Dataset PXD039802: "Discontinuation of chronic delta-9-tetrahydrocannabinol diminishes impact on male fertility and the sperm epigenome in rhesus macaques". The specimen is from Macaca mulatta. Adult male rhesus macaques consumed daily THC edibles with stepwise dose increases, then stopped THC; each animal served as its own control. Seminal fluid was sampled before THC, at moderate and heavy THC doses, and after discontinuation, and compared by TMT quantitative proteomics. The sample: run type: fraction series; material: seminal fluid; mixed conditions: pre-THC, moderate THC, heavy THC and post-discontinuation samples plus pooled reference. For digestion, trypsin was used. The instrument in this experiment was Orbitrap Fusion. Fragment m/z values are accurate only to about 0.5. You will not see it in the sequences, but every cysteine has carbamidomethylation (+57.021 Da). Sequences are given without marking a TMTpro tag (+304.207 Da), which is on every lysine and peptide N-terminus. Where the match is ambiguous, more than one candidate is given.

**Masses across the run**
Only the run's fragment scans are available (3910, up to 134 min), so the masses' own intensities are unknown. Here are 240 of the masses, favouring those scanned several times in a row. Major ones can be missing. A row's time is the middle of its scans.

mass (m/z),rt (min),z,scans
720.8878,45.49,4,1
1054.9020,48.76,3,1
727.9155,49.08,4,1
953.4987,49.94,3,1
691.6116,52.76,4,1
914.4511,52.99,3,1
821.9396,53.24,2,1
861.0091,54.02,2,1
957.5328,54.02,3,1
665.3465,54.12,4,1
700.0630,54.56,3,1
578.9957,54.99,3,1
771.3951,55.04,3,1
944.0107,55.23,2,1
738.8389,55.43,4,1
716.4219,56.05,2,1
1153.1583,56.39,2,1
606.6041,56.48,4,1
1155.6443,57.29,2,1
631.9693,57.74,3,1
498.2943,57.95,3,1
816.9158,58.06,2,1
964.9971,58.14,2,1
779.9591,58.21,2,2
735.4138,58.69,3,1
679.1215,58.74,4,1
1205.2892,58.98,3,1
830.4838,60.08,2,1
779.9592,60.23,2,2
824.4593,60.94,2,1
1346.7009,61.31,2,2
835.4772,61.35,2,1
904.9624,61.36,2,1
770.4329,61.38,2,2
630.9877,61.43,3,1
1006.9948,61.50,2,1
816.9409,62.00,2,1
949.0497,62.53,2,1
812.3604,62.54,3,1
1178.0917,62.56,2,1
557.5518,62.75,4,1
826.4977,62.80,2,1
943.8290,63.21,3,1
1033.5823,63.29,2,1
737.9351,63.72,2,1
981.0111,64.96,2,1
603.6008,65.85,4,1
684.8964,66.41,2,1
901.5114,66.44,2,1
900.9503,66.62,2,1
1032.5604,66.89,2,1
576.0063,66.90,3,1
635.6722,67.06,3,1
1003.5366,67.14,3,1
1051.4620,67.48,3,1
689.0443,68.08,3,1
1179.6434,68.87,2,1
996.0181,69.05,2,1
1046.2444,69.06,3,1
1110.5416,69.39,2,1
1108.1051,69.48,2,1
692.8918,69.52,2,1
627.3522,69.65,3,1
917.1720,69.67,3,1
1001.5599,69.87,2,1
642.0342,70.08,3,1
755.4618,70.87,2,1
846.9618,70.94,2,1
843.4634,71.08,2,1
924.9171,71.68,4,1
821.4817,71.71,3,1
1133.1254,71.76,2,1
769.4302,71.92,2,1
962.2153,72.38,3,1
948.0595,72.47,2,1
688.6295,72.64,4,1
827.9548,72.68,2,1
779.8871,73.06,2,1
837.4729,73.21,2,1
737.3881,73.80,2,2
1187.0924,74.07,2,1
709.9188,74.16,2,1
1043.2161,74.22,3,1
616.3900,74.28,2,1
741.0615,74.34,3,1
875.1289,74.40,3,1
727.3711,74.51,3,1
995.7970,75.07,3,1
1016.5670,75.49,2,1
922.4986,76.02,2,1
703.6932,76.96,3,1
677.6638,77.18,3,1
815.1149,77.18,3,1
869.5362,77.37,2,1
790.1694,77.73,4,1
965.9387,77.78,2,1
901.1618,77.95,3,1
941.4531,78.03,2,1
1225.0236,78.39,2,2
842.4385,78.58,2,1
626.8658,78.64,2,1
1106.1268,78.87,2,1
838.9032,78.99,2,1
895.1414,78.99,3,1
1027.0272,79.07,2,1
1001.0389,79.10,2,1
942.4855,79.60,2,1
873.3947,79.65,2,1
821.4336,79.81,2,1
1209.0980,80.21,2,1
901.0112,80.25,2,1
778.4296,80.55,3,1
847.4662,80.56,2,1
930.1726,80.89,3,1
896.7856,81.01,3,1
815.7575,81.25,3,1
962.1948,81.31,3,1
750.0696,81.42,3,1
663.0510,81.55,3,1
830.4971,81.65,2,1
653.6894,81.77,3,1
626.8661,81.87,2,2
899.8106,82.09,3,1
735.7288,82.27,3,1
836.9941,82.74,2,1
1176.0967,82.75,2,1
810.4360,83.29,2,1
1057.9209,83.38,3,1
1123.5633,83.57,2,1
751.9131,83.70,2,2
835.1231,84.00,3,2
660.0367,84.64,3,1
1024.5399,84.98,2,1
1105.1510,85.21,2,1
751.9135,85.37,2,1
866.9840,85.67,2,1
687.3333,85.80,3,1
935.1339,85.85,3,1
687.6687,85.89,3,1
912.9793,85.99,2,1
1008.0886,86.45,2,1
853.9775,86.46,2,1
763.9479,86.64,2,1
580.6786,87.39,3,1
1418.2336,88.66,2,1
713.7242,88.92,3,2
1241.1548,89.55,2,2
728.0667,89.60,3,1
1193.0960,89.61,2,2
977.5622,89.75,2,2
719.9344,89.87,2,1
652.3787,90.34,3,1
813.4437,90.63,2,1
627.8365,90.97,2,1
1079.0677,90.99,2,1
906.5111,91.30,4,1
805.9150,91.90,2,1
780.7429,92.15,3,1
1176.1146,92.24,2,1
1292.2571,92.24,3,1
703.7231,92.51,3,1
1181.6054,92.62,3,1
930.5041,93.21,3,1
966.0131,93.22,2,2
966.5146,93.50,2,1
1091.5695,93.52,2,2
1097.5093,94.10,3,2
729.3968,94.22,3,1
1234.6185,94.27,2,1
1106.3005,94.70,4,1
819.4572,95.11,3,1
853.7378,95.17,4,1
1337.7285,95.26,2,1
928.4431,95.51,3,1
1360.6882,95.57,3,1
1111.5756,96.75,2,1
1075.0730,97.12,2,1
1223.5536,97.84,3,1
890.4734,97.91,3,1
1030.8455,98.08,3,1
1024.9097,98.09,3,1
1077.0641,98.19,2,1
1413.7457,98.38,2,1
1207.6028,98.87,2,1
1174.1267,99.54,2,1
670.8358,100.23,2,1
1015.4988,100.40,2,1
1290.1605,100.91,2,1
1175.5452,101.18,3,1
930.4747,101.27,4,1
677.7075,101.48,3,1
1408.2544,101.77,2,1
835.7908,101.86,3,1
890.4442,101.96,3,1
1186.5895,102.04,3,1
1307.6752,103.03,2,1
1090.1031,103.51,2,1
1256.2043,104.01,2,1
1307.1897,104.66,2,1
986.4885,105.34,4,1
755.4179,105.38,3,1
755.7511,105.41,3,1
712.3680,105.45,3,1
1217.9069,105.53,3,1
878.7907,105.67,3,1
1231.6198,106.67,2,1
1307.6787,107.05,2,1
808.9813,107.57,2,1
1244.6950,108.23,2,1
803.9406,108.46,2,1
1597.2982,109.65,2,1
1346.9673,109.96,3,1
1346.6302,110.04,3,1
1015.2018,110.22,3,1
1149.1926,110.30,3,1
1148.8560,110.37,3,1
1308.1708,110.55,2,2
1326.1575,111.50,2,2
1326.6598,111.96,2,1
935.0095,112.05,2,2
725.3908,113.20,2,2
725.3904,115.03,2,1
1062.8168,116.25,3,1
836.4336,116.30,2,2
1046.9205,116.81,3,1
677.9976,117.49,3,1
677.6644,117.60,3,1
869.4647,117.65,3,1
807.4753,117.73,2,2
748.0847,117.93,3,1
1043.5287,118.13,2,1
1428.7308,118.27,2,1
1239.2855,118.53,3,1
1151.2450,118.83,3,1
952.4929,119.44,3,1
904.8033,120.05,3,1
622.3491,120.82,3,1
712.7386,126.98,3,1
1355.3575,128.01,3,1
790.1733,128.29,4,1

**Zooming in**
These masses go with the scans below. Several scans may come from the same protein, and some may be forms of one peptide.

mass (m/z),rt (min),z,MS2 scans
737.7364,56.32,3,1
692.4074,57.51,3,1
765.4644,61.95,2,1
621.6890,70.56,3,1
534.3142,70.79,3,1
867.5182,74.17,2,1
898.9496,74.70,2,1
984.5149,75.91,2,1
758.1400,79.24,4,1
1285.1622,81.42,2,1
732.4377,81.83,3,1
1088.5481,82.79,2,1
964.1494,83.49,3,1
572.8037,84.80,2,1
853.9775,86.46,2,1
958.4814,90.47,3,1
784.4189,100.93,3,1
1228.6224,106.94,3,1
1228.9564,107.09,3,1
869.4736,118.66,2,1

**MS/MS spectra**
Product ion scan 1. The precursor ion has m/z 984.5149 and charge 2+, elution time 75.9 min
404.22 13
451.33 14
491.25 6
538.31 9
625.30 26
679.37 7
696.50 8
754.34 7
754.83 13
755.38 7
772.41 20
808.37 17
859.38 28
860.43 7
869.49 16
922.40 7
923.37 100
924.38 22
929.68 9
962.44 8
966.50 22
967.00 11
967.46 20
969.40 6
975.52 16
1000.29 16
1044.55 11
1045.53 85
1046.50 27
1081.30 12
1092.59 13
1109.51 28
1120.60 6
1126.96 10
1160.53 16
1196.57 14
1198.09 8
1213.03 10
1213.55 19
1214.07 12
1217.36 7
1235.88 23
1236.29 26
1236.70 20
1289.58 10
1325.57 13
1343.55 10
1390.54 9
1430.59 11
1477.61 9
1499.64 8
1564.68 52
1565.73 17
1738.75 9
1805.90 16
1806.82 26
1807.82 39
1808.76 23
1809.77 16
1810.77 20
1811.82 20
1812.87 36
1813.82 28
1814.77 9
Shortlist:
  VSSTEDWSFSSK (99%)
Annotation:
| m/z | ion |
|---|---|
| 923.37 | b6 |
| 1045.53 | y6 |
| 1564.68 | y11 |
| 859.38 | y5 |
| 1109.51 | b7 |
| 1046.50 | y6 iso1 |
| 625.30 | y3 |
| 924.38 | b6 iso1 |
| 772.41 | y4 |
| 808.37 | b5 |
| 1565.73 | y11 iso1 |
| 975.52 | precursor-H2O++ |
| 1160.53 | y7 |
| 1196.57 | b8 |
| 451.33 | y1 |
| 404.22 | b1 |
| 1325.57 | b9-H2O |
| 1430.59 | b10 |
| 1289.58 | y8 |
| 1343.55 | b9 |
| 1477.61 | y10 |
| 538.31 | y2 |
| 1390.54 | y9 |
| 1499.64 | b11-H2O |
| 755.38 | y4-NH3 |
| 860.43 | y5 iso1 |
| 754.34 | y4-H2O |
| 679.37 | b4 |
| 491.25 | b2 |

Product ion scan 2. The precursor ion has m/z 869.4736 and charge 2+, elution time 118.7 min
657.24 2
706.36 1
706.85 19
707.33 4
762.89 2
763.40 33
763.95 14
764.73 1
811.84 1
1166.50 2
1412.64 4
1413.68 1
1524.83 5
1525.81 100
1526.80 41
Shortlist:
  SFLNEDGVFVIPP (90%)
Annotation:
| m/z | ion |
|---|---|
| 1525.81 | b11 |
| 1526.80 | b11 iso1 |
| 1412.64 | b10 |
| 1166.50 | b8 |
| 1413.68 | b10 iso1 |

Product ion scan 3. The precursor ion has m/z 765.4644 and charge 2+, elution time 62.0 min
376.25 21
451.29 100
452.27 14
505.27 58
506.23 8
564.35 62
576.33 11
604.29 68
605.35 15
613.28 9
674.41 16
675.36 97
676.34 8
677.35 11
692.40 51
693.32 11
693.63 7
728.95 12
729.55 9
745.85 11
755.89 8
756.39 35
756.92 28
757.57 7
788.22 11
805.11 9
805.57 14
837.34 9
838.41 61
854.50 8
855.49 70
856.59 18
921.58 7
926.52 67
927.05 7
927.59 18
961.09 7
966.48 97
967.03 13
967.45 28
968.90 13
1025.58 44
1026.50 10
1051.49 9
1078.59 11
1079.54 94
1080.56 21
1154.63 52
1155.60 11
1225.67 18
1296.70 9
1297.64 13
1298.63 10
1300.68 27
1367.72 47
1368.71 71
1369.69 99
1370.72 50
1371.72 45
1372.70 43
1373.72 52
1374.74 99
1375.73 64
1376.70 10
Shortlist:
  AEVAYQIK (99%)
Annotation:
| m/z | ion |
|---|---|
| 451.29 | y1 |
| 675.36 | b4 |
| 966.48 | b6 |
| 1079.54 | b7 |
| 855.49 | y4 |
| 604.29 | b3 |
| 926.52 | y5 |
| 564.35 | y2 |
| 838.41 | b5 |
| 505.27 | b2 |
| 1154.63 | y7 |
| 692.40 | y3 |
| 1025.58 | y6 |
| 756.39 | precursor-H2O++ |
| 1080.56 | b7 iso1 |
| 376.25 | b1 |
| 856.59 | y4 iso1 |
| 674.41 | y3-H2O |
| 605.35 | b3 iso1 |
| 452.27 | y1 iso1 |
| 576.33 | a3 |
| 1155.60 | y7 iso1 |
| 693.32 | y3 iso1 |
| 1026.50 | y6 iso1 |
| 676.34 | b4 iso1 |
| 506.23 | b2 iso1 |

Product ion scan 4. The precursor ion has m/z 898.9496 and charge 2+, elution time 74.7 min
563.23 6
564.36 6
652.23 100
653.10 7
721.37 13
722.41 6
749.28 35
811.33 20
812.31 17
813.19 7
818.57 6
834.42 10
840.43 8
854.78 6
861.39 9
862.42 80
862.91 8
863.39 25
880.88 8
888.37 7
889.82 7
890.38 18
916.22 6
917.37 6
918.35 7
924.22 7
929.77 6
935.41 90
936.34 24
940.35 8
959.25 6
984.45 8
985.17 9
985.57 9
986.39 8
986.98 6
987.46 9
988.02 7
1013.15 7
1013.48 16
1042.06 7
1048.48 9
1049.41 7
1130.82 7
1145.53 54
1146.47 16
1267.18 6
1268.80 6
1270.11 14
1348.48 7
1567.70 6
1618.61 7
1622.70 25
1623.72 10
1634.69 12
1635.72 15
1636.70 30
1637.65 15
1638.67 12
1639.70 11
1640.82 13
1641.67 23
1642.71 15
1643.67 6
Shortlist:
  GSNWIPADSFQDR (99%)
Annotation:
| m/z | ion |
|---|---|
| 652.23 | y5 |
| 935.41 | y8 |
| 862.42 | b5 |
| 1145.53 | b8 |
| 749.28 | b4 |
| 1622.70 | b12 |
| 936.34 | y8 iso1 |
| 1013.48 | b7-NH3 |
| 1146.47 | b8 iso1 |
| 721.37 | a4 |
| 1623.72 | b12 iso1 |
| 834.42 | a5 |
| 1048.48 | y9 |
| 889.82 | precursor-H2O++ |
| 1348.48 | y11 |
| 918.35 | y8-NH3 |
| 653.10 | y5 iso1 |
| 1049.41 | y9 iso1 |
| 563.23 | b3 |

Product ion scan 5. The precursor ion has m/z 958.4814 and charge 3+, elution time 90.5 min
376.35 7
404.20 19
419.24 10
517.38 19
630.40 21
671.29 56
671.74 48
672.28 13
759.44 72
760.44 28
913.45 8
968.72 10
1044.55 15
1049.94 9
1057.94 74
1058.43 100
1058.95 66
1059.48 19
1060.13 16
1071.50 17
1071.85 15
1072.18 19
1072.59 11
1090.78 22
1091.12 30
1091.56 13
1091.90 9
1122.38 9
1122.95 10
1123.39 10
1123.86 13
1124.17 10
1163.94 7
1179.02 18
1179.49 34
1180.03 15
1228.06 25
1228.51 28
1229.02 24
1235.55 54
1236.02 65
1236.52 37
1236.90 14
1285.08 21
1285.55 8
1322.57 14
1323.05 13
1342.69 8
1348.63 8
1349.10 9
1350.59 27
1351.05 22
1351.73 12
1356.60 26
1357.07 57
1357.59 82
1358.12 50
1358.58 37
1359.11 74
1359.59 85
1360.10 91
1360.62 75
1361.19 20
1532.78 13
Shortlist:
  VIIEPGMPLYDREYCNAEIMR (99%)
Annotation:
| m/z | ion |
|---|---|
| 1058.43 | y17++ |
| 759.44 | b4 |
| 1236.02 | y20++ |
| 671.29 | y10++ |
| 1179.49 | y19++ |
| 1228.51 | b18++ |
| 760.44 | b4 iso1 |
| 1350.59 | b20++ |
| 1285.08 | b19++ |
| 630.40 | b3 |
| 404.20 | b1 |
| 517.38 | b2 |
| 1071.50 | b15++ |
| 1044.55 | b7 |
| 1532.78 | b11 |
| 419.24 | y3 |
| 1122.95 | y18++ |
| 913.45 | b6 |
| 376.35 | a1 |
| 1163.94 | b17++ |

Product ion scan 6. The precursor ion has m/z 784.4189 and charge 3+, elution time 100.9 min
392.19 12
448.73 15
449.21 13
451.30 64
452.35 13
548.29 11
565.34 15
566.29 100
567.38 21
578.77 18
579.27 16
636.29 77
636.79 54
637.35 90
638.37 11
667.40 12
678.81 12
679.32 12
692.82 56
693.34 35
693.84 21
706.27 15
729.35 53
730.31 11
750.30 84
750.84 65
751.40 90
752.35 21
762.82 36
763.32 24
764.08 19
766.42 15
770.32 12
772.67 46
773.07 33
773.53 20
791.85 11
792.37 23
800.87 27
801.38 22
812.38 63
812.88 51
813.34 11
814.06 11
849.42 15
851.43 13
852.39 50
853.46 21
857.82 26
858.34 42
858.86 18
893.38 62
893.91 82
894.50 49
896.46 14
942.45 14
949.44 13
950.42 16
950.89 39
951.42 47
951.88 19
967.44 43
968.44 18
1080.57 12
Shortlist:
  IIDHIMEDLDTNADK (99%)
Annotation:
| m/z | ion |
|---|---|
| 566.29 | y2 |
| 751.40 | y4 |
| 637.35 | y3 |
| 750.30 | b10++ |
| 893.91 | b13++ |
| 636.29 | b8++ |
| 451.30 | y1 |
| 692.82 | b9++ |
| 852.39 | y5 |
| 951.42 | b14++ |
| 967.44 | y6 |
| 858.34 | b12++ |
| 800.87 | b11++ |
| 567.38 | y2 iso1 |
| 752.35 | y4 iso1 |
| 578.77 | b7++ |
| 968.44 | y6 iso1 |
| 950.42 | y6-NH3 |
| 448.73 | b5++ |
| 896.46 | b5 |
| 452.35 | y1 iso1 |
| 949.44 | y6-H2O |
| 392.19 | b4++ |
| 1080.57 | y7 |
| 791.85 | b11-H2O++ |
| 548.29 | y2-H2O |
| 638.37 | y3 iso1 |

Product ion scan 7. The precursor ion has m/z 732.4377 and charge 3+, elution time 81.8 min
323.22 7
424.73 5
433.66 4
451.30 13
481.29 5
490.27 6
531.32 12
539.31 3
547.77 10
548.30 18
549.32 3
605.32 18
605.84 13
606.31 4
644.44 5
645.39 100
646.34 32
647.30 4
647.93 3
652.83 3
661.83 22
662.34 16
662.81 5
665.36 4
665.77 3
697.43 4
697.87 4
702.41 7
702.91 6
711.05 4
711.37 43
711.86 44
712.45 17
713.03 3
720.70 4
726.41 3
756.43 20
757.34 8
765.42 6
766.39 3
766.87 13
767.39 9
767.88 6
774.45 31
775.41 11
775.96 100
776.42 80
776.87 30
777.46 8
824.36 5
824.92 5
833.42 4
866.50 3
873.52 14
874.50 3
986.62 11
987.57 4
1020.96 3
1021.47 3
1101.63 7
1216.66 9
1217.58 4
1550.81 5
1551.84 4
Shortlist:
  LIPHTIN(+0.98)DLVEPPK (99%)
Annotation:
| m/z | ion |
|---|---|
| 645.39 | y3 |
| 775.96 | b11++ |
| 711.86 | b10++ |
| 646.34 | y3 iso1 |
| 774.45 | y4 |
| 661.83 | b9++ |
| 756.43 | y4-H2O |
| 605.32 | b8++ |
| 873.52 | y5 |
| 766.87 | b11-H2O++ |
| 451.30 | y1 |
| 531.32 | b2 |
| 775.41 | y4 iso1 |
| 986.62 | y6 |
| 547.77 | b7++ |
| 1216.66 | y8 |
| 757.34 | y4-H2O iso1 |
| 1101.63 | y7 |
| 323.22 | y3++ |
| 702.41 | b10-H2O++ |
| 765.42 | b4 |
| 490.27 | b6++ |
| 433.66 | b5++ |
| 987.57 | y6 iso1 |
| 1217.58 | y8 iso1 |
| 665.36 | y9++ |
| 833.42 | y12++ |
| 874.50 | y5 iso1 |
| 866.50 | b5 |
| 766.39 | b4 iso1 |
| 652.83 | b9-H2O++ |

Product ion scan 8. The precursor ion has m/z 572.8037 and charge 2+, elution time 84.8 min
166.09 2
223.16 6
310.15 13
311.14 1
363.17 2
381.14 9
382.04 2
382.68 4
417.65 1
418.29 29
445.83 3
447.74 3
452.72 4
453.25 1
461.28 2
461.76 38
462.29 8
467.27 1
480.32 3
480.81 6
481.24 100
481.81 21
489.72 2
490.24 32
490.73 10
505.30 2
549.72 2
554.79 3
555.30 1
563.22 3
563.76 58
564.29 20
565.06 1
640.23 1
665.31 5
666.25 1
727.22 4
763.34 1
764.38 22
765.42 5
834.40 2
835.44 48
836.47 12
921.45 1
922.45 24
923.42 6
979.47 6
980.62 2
Shortlist:
  LSCAVSGF (50%)
Annotation:
| m/z | ion |
|---|---|
| 563.76 | precursor-H2O++ |
| 835.44 | b5 |
| 418.29 | b1 |
| 922.45 | b6 |
| 310.15 | y3 |
| 836.47 | b5 iso1 |
| 462.29 | y5-H2O |
| 979.47 | b7 |
| 923.42 | b6 iso1 |
| 223.16 | y2 |
| 665.31 | b3 |
| 727.22 | y7 |
| 480.32 | y5 |
| 505.30 | b2 |
| 166.09 | y1 |
| 980.62 | b7 iso1 |
| 666.25 | b3 iso1 |

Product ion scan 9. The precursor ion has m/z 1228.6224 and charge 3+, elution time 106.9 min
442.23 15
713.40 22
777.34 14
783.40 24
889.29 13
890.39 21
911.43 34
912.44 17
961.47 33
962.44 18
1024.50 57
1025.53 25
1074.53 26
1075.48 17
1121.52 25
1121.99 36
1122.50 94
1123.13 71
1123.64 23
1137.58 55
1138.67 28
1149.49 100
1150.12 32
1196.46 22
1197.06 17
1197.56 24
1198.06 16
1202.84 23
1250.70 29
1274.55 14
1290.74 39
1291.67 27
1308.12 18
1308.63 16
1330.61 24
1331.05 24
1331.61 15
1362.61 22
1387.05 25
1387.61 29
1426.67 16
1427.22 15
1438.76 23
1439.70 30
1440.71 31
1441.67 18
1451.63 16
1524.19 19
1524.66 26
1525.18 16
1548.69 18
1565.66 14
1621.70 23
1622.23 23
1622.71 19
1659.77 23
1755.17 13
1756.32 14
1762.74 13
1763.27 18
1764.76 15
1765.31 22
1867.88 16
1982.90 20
Shortlist:
  ETGANLAICQWGFDDEANHLLLQNNLPAVR (99%)
Annotation:
| m/z | ion |
|---|---|
| 1149.49 | b18++ |
| 1024.50 | y9 |
| 1137.58 | y10 |
| 911.43 | y8 |
| 961.47 | b7 |
| 1250.70 | y11 |
| 1138.67 | y10 iso1 |
| 1074.53 | b8 |
| 1025.53 | y9 iso1 |
| 1387.05 | b22++ |
| 783.40 | y7 |
| 1331.05 | b21++ |
| 1622.23 | b26++ |
| 1362.61 | b10 |
| 890.39 | b6 |
| 1982.90 | b15 |
| 962.44 | b7 iso1 |
| 1548.69 | b11 |
| 912.44 | y8 iso1 |
| 1075.48 | b8 iso1 |
| 1867.88 | b14 |
| 1451.63 | b23++ |
| 442.23 | y4 |
| 1565.66 | b25++ |
| 1274.55 | b20++ |
| 777.34 | b5 |
| 1755.17 | b29++ |

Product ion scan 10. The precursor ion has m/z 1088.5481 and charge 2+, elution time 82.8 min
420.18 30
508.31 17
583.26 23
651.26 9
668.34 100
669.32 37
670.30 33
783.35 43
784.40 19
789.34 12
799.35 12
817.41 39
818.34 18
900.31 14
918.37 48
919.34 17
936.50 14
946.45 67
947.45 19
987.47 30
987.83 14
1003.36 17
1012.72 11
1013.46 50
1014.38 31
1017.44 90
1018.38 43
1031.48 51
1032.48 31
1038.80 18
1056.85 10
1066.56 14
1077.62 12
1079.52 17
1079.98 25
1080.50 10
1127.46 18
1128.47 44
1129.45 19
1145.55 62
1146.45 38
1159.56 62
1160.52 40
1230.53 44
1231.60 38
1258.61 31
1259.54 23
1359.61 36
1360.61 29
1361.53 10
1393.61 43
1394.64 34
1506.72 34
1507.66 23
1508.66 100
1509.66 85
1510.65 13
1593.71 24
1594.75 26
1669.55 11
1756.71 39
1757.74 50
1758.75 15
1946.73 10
Shortlist:
  DYSFTIQAYDCGK (99%)
Annotation:
| m/z | ion |
|---|---|
| 1508.66 | b10 |
| 668.34 | y3 |
| 1017.44 | y6 |
| 1509.66 | b10 iso1 |
| 946.45 | y5 |
| 1145.55 | y7 |
| 1159.56 | b7 |
| 1031.48 | b6 |
| 1757.74 | y12 iso1 |
| 1013.46 | b6-H2O |
| 918.37 | b5 |
| 1230.53 | b8 |
| 783.35 | y4 |
| 1018.38 | y6 iso1 |
| 1393.61 | b9 |
| 1160.52 | b7 iso1 |
| 1756.71 | y12 |
| 817.41 | b4 |
| 1231.60 | b8 iso1 |
| 1146.45 | y7 iso1 |
| 669.32 | y3 iso1 |
| 1359.61 | y9 |
| 1506.72 | y10 |
| 1394.64 | b9 iso1 |
| 1032.48 | b6 iso1 |
| 1258.61 | y8 |
| 1014.38 | b6-H2O iso1 |
| 420.18 | b1 |
| 1360.61 | y9 iso1 |
| 1594.75 | y11 iso1 |
| 1593.71 | y11 |
| 1259.54 | y8 iso1 |
| 583.26 | b2 |
| 1507.66 | y10 iso1 |
| 947.45 | y5 iso1 |
| 784.40 | y4 iso1 |
| 1127.46 | y7-H2O |
| 818.34 | b4 iso1 |
| 919.34 | b5 iso1 |
| 508.31 | y2 |
| 1079.52 | precursor-H2O++ |
| 900.31 | b5-H2O |
| 789.34 | a4 |
| 799.35 | b4-H2O |
| 651.26 | y3-NH3 |

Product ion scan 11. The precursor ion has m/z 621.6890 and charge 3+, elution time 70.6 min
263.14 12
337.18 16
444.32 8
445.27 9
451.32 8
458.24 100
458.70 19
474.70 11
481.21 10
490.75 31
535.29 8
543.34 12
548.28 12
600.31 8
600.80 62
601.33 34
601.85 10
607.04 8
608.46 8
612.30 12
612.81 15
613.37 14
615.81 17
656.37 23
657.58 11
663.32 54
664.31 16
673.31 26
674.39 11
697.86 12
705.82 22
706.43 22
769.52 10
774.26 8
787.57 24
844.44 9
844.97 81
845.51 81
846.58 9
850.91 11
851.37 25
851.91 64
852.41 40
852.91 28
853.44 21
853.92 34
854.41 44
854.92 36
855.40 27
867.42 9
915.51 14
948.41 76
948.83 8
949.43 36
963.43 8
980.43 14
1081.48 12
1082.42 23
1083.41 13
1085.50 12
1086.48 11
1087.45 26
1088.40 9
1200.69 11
Shortlist:
  RVIIEPGMPLYDR (99%)
Annotation:
| m/z | ion |
|---|---|
| 458.24 | b5++ |
| 844.97 | b12++ |
| 948.41 | y8 |
| 600.80 | b8++ |
| 663.32 | y5 |
| 673.31 | b3 |
| 851.37 | y7 |
| 787.57 | b11++ |
| 656.37 | b3-NH3 |
| 705.82 | b10++ |
| 615.81 | precursor-H2O+++ |
| 337.18 | b3++ |
| 664.31 | y5 iso1 |
| 915.51 | b5 |
| 548.28 | y4-H2O |
| 543.34 | b2-NH3 |
| 474.70 | y8++ |
| 674.39 | b3 iso1 |
| 1200.69 | b8 |
| 769.52 | b4-NH3 |
| 535.29 | b7++ |

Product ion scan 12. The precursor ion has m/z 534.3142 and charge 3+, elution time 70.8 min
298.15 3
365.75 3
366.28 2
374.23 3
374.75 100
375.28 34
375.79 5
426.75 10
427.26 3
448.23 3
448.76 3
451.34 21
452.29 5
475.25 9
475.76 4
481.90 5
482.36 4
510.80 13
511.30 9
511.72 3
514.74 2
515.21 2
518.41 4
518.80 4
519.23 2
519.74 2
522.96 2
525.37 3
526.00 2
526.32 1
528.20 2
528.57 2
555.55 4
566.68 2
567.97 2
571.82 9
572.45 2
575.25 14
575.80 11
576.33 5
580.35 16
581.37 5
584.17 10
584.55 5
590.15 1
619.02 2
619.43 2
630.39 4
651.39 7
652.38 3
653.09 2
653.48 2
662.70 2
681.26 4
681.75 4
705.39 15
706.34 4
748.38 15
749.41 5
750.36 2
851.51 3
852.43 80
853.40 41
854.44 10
Shortlist:
  TLDAFPAEK as its M+1 isotope (90%)
Annotation:
| m/z | ion |
|---|---|
| 374.75 | y4++ |
| 852.43 | b5 |
| 853.40 | b5 iso1 |
| 451.34 | y1 |
| 580.35 | y2 |
| 748.38 | y4 |
| 705.39 | b4 |
| 575.25 | b8++ |
| 510.80 | b7++ |
| 426.75 | b5++ |
| 651.39 | y3 |
| 581.37 | y2 iso1 |
| 452.29 | y1 iso1 |
| 749.41 | y4 iso1 |
| 706.34 | b4 iso1 |
| 448.23 | y5++ |
| 652.38 | y3 iso1 |

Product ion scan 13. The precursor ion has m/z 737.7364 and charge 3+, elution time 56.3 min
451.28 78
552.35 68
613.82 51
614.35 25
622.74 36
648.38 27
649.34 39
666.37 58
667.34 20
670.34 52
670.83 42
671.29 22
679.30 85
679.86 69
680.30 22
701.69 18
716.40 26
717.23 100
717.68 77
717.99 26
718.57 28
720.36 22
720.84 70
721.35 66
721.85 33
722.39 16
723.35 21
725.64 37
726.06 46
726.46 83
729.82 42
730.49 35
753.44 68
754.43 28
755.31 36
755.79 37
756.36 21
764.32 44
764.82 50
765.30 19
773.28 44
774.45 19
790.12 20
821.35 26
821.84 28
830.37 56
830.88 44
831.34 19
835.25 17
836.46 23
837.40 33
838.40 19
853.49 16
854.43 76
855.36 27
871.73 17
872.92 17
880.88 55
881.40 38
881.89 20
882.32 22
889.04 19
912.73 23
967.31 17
Shortlist:
  HGIIEECTLTSNTK (99%)
Annotation:
| m/z | ion |
|---|---|
| 679.30 | y9++ or b9++ |
| 451.28 | y1 |
| 854.43 | y5 or b5 |
| 552.35 | y2 |
| 753.44 | y4 |
| 666.37 | y3 |
| 830.37 | b12++ |
| 880.88 | b13++ |
| 773.28 | b11++ |
| 729.82 | b10++ |
| 622.74 | b8++ |
| 754.43 | y4 iso1 |
| 648.38 | y3-H2O |
| 836.46 | b5-H2O or y5-H2O |
| 667.34 | y3 iso1 |

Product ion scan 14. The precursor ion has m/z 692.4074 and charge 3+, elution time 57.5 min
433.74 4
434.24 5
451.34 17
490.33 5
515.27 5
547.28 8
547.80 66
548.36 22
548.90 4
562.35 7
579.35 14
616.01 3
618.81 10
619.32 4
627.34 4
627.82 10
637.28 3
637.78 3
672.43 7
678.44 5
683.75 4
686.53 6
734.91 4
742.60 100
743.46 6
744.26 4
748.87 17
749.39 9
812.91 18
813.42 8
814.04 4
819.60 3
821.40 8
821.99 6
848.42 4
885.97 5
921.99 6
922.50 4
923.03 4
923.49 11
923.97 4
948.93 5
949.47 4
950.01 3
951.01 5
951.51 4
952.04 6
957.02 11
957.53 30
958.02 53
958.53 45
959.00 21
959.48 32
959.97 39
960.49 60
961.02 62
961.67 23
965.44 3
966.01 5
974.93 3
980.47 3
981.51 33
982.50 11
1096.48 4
Shortlist:
  EKLDCELQK (99%)
Annotation:
| m/z | ion |
|---|---|
| 547.80 | b4++ |
| 981.51 | y5 |
| 451.34 | y1 |
| 748.87 | b7++ |
| 579.35 | y2 |
| 982.50 | y5 iso1 |
| 627.82 | b5++ |
| 618.81 | b5-H2O++ |
| 821.40 | y4 or y8++ |
| 813.42 | b8++ |
| 1096.48 | y6 |

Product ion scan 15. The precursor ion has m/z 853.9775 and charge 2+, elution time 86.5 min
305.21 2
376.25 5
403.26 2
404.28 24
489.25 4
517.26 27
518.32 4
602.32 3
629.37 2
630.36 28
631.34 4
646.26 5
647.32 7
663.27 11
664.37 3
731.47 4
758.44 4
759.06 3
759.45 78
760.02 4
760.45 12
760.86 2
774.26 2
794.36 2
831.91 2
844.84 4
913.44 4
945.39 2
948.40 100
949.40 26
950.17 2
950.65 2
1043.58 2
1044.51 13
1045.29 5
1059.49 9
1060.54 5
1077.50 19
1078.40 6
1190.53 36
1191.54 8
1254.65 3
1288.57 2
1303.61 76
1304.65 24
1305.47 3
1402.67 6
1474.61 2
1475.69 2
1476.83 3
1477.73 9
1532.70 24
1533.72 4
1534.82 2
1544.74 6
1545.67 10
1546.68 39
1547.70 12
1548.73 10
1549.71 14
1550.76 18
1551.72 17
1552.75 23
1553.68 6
Relative to scan 11, the neutral mass is about 156.10 Da lighter. The peaks in common include that scan's y5 and y8. Moved by the same mass: that scan's b3 to 517.26 (b2 here), b5 to 759.45 (b4 here), b8 to 1044.51 (b7 here).
Shortlist:
  VIIEPGMPLYDR (99%)
Annotation:
| m/z | ion |
|---|---|
| 948.40 | y8 |
| 759.45 | b4 |
| 1303.61 | y11 |
| 1190.53 | y10 |
| 630.36 | b3 |
| 517.26 | b2 |
| 949.40 | y8 iso1 |
| 1304.65 | y11 iso1 |
| 404.28 | b1 |
| 1532.70 | b11 |
| 1077.50 | y9 |
| 1044.51 | b7 |
| 663.27 | y5 |
| 1059.49 | y9-H2O |
| 1191.54 | y10 iso1 |
| 1078.40 | y9 iso1 |
| 376.25 | a1 |
| 646.26 | y5-NH3 |
| 1060.54 | y9-H2O iso1 |
| 1533.72 | b11 iso1 |
| 731.47 | a4 |
| 489.25 | a2 |
| 631.34 | b3 iso1 |
| 913.44 | b6 |
| 518.32 | b2 iso1 |
| 844.84 | precursor-H2O++ |
| 1254.65 | b9 |
| 664.37 | y5 iso1 |
| 602.32 | a3 |
| 794.36 | y6 |

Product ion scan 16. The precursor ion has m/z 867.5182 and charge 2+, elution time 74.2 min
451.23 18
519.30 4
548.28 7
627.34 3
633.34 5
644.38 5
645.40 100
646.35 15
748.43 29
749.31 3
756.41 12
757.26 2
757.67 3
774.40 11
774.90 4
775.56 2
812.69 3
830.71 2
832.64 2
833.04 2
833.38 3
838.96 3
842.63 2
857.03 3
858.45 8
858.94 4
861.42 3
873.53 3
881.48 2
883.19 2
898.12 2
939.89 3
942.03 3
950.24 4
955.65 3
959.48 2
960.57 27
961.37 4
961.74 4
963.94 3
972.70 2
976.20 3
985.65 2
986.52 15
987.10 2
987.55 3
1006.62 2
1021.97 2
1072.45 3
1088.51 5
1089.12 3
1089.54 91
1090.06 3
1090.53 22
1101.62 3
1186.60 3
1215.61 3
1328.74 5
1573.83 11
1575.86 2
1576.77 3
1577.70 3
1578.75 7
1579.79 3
Against scan 7, this peptide measures about 461.27 Da lighter. Recurring here: that scan's y1, y3, y4, y5, y6 and y7.
Shortlist:
  TINDLVEPPK (99%)
Annotation:
| m/z | ion |
|---|---|
| 645.40 | y3 |
| 1089.54 | b7 |
| 748.43 | b4 |
| 960.57 | b6 |
| 451.23 | y1 |
| 986.52 | y6 |
| 646.35 | y3 iso1 |
| 756.41 | y4-H2O |
| 774.40 | y4 |
| 858.45 | precursor-H2O++ |
| 548.28 | y2 |
| 633.34 | b3 |
| 1328.74 | y9 |
| 519.30 | b2 |
| 1072.45 | b7-NH3 |
| 1215.61 | y8 |
| 1186.60 | b8 |
| 627.34 | y3-H2O |
| 749.31 | b4 iso1 |
| 1101.62 | y7 |
| 861.42 | b5 |
| 873.53 | y5 |
| 757.26 | y4-H2O iso1 |

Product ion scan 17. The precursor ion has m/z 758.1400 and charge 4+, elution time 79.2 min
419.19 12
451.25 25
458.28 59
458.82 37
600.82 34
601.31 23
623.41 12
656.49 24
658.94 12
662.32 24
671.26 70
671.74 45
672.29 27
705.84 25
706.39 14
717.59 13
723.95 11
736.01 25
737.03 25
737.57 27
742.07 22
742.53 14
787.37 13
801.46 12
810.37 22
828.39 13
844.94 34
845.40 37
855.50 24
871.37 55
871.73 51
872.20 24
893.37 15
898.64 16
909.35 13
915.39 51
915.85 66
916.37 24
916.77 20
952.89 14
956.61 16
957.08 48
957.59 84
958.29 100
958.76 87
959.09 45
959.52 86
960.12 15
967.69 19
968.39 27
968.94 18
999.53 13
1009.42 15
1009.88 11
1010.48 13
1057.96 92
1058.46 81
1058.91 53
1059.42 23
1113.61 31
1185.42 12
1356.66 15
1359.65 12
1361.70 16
Relative to scan 5, the neutral mass is about 156.11 Da heavier. Recurring here: scan 5's y3, y10++ and y17++.
Shortlist:
  RVIIEPGMPLYDREYCNAEIMR (99%)
Annotation:
| m/z | ion |
|---|---|
| 1057.96 | y17++ |
| 671.26 | y10++ |
| 915.85 | y14++ |
| 458.28 | b5++ |
| 871.37 | b19+++ |
| 845.40 | b12++ |
| 600.82 | b8++ |
| 705.84 | y17+++ or b10++ |
| 656.49 | b3-NH3 |
| 810.37 | y12++ |
| 898.64 | b5-NH3 |
| 893.37 | y7 |
| 1009.42 | y16++ |
| 828.39 | b18+++ |
| 787.37 | b11++ |
| 419.19 | y3 |
| 658.94 | b14+++ |
| 1185.42 | y9 |

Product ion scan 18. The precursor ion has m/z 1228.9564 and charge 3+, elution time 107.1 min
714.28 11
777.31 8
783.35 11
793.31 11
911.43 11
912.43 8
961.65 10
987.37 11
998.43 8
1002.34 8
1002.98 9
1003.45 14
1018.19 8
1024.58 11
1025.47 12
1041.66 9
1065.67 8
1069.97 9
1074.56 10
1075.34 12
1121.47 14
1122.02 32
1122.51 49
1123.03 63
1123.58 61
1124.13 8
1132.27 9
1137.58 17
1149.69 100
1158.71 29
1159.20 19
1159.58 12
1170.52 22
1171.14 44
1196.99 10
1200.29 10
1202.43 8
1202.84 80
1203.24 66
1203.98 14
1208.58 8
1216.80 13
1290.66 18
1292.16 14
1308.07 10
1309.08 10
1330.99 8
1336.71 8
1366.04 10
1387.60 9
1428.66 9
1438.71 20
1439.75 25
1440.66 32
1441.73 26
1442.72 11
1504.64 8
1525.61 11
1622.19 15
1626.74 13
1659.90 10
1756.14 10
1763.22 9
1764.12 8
Against scan 9, this peptide measures about 1.00 Da heavier. Shared peaks include scan 9's b8, b18++, b21++, b26++, y7, y8, y9 and y10.
Shortlist:
  ETGANLAICQWGFDDEAN(+0.98)HLLLQNNLPAVR (50%)
  ETGANLAICQ(+0.98)WGFDDEANHLLLQNNLPAVR (15%)
  ETGANLAICQWGFDDEANHLLLQNNLPAVR as its M+1 isotope (5%)
Annotation (best match):
| m/z | ion |
|---|---|
| 1149.69 | b18++ |
| 1137.58 | y10 |
| 1622.19 | b26++ |
| 1626.74 | y29++ |
| 1024.58 | y9 |
| 911.43 | y8 |
| 783.35 | y7 |
| 961.65 | b7 |
| 1074.56 | b8 |
| 1756.14 | b29++ |
| 1387.60 | b22++ or y12 |
| 777.31 | b5 |
| 1330.99 | b21++ |

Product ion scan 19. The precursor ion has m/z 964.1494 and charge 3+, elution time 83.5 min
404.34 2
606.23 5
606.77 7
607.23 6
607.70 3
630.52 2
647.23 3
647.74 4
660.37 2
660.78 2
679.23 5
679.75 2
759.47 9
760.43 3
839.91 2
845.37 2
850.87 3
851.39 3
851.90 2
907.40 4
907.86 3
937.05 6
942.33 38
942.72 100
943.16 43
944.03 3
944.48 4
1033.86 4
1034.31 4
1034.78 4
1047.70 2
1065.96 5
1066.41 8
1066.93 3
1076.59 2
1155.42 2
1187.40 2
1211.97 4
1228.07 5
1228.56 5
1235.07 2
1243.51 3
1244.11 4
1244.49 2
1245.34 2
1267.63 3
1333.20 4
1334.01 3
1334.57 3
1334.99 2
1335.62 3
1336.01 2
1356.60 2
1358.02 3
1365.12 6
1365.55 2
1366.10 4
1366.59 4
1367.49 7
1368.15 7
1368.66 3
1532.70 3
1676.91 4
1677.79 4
Shortlist:
  VIIEPGMPLYDREYCNAEIM(+15.99)R as its M+1 isotope (50%)
Annotation:
| m/z | ion |
|---|---|
| 759.47 | b4 |
| 1228.07 | b18++ |
| 1065.96 | y17++ |
| 1532.70 | b11 |
| 760.43 | b4 iso1 |
| 1243.51 | y20++ |
| 630.52 | b3 |
| 404.34 | b1 |

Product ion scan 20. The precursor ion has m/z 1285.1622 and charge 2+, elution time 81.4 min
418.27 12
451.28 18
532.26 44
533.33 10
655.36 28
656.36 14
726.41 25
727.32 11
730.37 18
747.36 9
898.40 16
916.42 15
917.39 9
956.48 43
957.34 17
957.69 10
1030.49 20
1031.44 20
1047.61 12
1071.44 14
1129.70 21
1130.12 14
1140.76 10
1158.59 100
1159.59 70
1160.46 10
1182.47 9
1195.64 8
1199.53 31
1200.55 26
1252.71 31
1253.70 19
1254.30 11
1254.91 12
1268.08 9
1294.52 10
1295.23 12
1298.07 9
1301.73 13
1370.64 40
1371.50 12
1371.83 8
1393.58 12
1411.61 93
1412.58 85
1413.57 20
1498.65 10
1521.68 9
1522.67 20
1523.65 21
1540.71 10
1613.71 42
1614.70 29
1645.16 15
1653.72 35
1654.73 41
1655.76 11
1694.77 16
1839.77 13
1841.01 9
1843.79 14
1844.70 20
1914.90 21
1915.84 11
Shortlist:
  LNPTWNQPDQDTEAGFK (99%)
Annotation:
| m/z | ion |
|---|---|
| 1158.59 | b7 |
| 1411.61 | y10 |
| 1412.58 | y10 iso1 |
| 1159.59 | b7 iso1 |
| 532.26 | b2 |
| 956.48 | y6 |
| 1613.71 | b11 |
| 1654.73 | y12 iso1 |
| 1370.64 | b9 |
| 1653.72 | y12 |
| 1199.53 | y8 |
| 1614.70 | b11 iso1 |
| 655.36 | y3 |
| 1200.55 | y8 iso1 |
| 726.41 | y4 |
| 1914.90 | b14 |
| 1523.65 | y11-NH3 iso1 |
| 1844.70 | b13 iso1 |
| 1522.67 | y11-NH3 |
| 1030.49 | b6 |
| 730.37 | b4 |
| 451.28 | y1 |
| 957.34 | y6 iso1 |
| 898.40 | b5-H2O |
| 916.42 | b5 |
| 1071.44 | y7 |
| 1843.79 | b13 |
| 656.36 | y3 iso1 |
| 1839.77 | y13 |
| 1371.50 | b9 iso1 |
| 1393.58 | y10-H2O |
| 418.27 | b1 |
| 727.32 | y4 iso1 |
| 1915.84 | b14 iso1 |
| 1498.65 | b10 |
| 533.33 | b2 iso1 |
| 917.39 | b5 iso1 |
| 1521.68 | y11-H2O |

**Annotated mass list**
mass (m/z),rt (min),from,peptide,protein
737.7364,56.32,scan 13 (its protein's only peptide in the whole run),HGIIEECTLTSNTK,FAS (rests on one peptide)
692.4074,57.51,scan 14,EKLDCELQK,CLSTN1
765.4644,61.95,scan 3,AEVAYQIK,MANBA
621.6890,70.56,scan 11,RVIIEPGMPLYDR,a variant or close relative of RNASE9
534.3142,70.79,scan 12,TLDAFPAEK as its M+1 isotope,CPPED1
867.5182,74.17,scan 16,TINDLVEPPK,RNASE9
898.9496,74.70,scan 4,GSNWIPADSFQDR,MANBA
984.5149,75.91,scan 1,VSSTEDWSFSSK,MANBA
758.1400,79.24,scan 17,RVIIEPGMPLYDREYCNAEIMR,a variant or close relative of RNASE9
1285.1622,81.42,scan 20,LNPTWNQPDQDTEAGFK,C12orf10
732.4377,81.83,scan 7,LIPHTIN(+0.98)DLVEPPK,RNASE9
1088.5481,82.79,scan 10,DYSFTIQAYDCGK,CLSTN1
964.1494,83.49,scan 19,VIIEPGMPLYDREYCNAEIM(+15.99)R as its M+1 isotope (uncertain),"a variant or close relative of RNASE9, if the peptide is right"
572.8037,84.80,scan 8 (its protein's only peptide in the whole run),LSCAVSGF (uncertain),"IGHV3-108, if the peptide is right (rests on one peptide)"
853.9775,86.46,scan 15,VIIEPGMPLYDR,a variant or close relative of RNASE9
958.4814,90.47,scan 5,VIIEPGMPLYDREYCNAEIMR,a variant or close relative of RNASE9
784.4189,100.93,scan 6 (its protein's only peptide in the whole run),IIDHIMEDLDTNADK,S100A9 (rests on one peptide)
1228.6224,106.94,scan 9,ETGANLAICQWGFDDEANHLLLQNNLPAVR,CCT5
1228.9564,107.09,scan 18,ETGANLAICQWGFDDEAN(+0.98)HLLLQNNLPAVR (uncertain),"CCT5, if the peptide is right"
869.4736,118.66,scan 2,SFLNEDGVFVIPP,a variant or close relative of RNASE9

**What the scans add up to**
- Scans 1, 3 and 4: 3 peptides of Beta-mannosidase (MANBA, A0A1D5QDB9). These scans cover residues 354-366, 434-441 and 569-580 of its 919 residues.
- Scans 2, 5, 7, 11, 15, 16 and 17: 7 peptides of Inactive ribonuclease-like protein 9 (RNASE9, Q7YRH3) or of its close relatives. Scan 19 may belong here too.
- Scans 10 and 14: 2 peptides of Beta-catenin-interacting protein 1 (CLSTN1, F7HLC1). These scans cover residues 191-212 of its 1114 residues.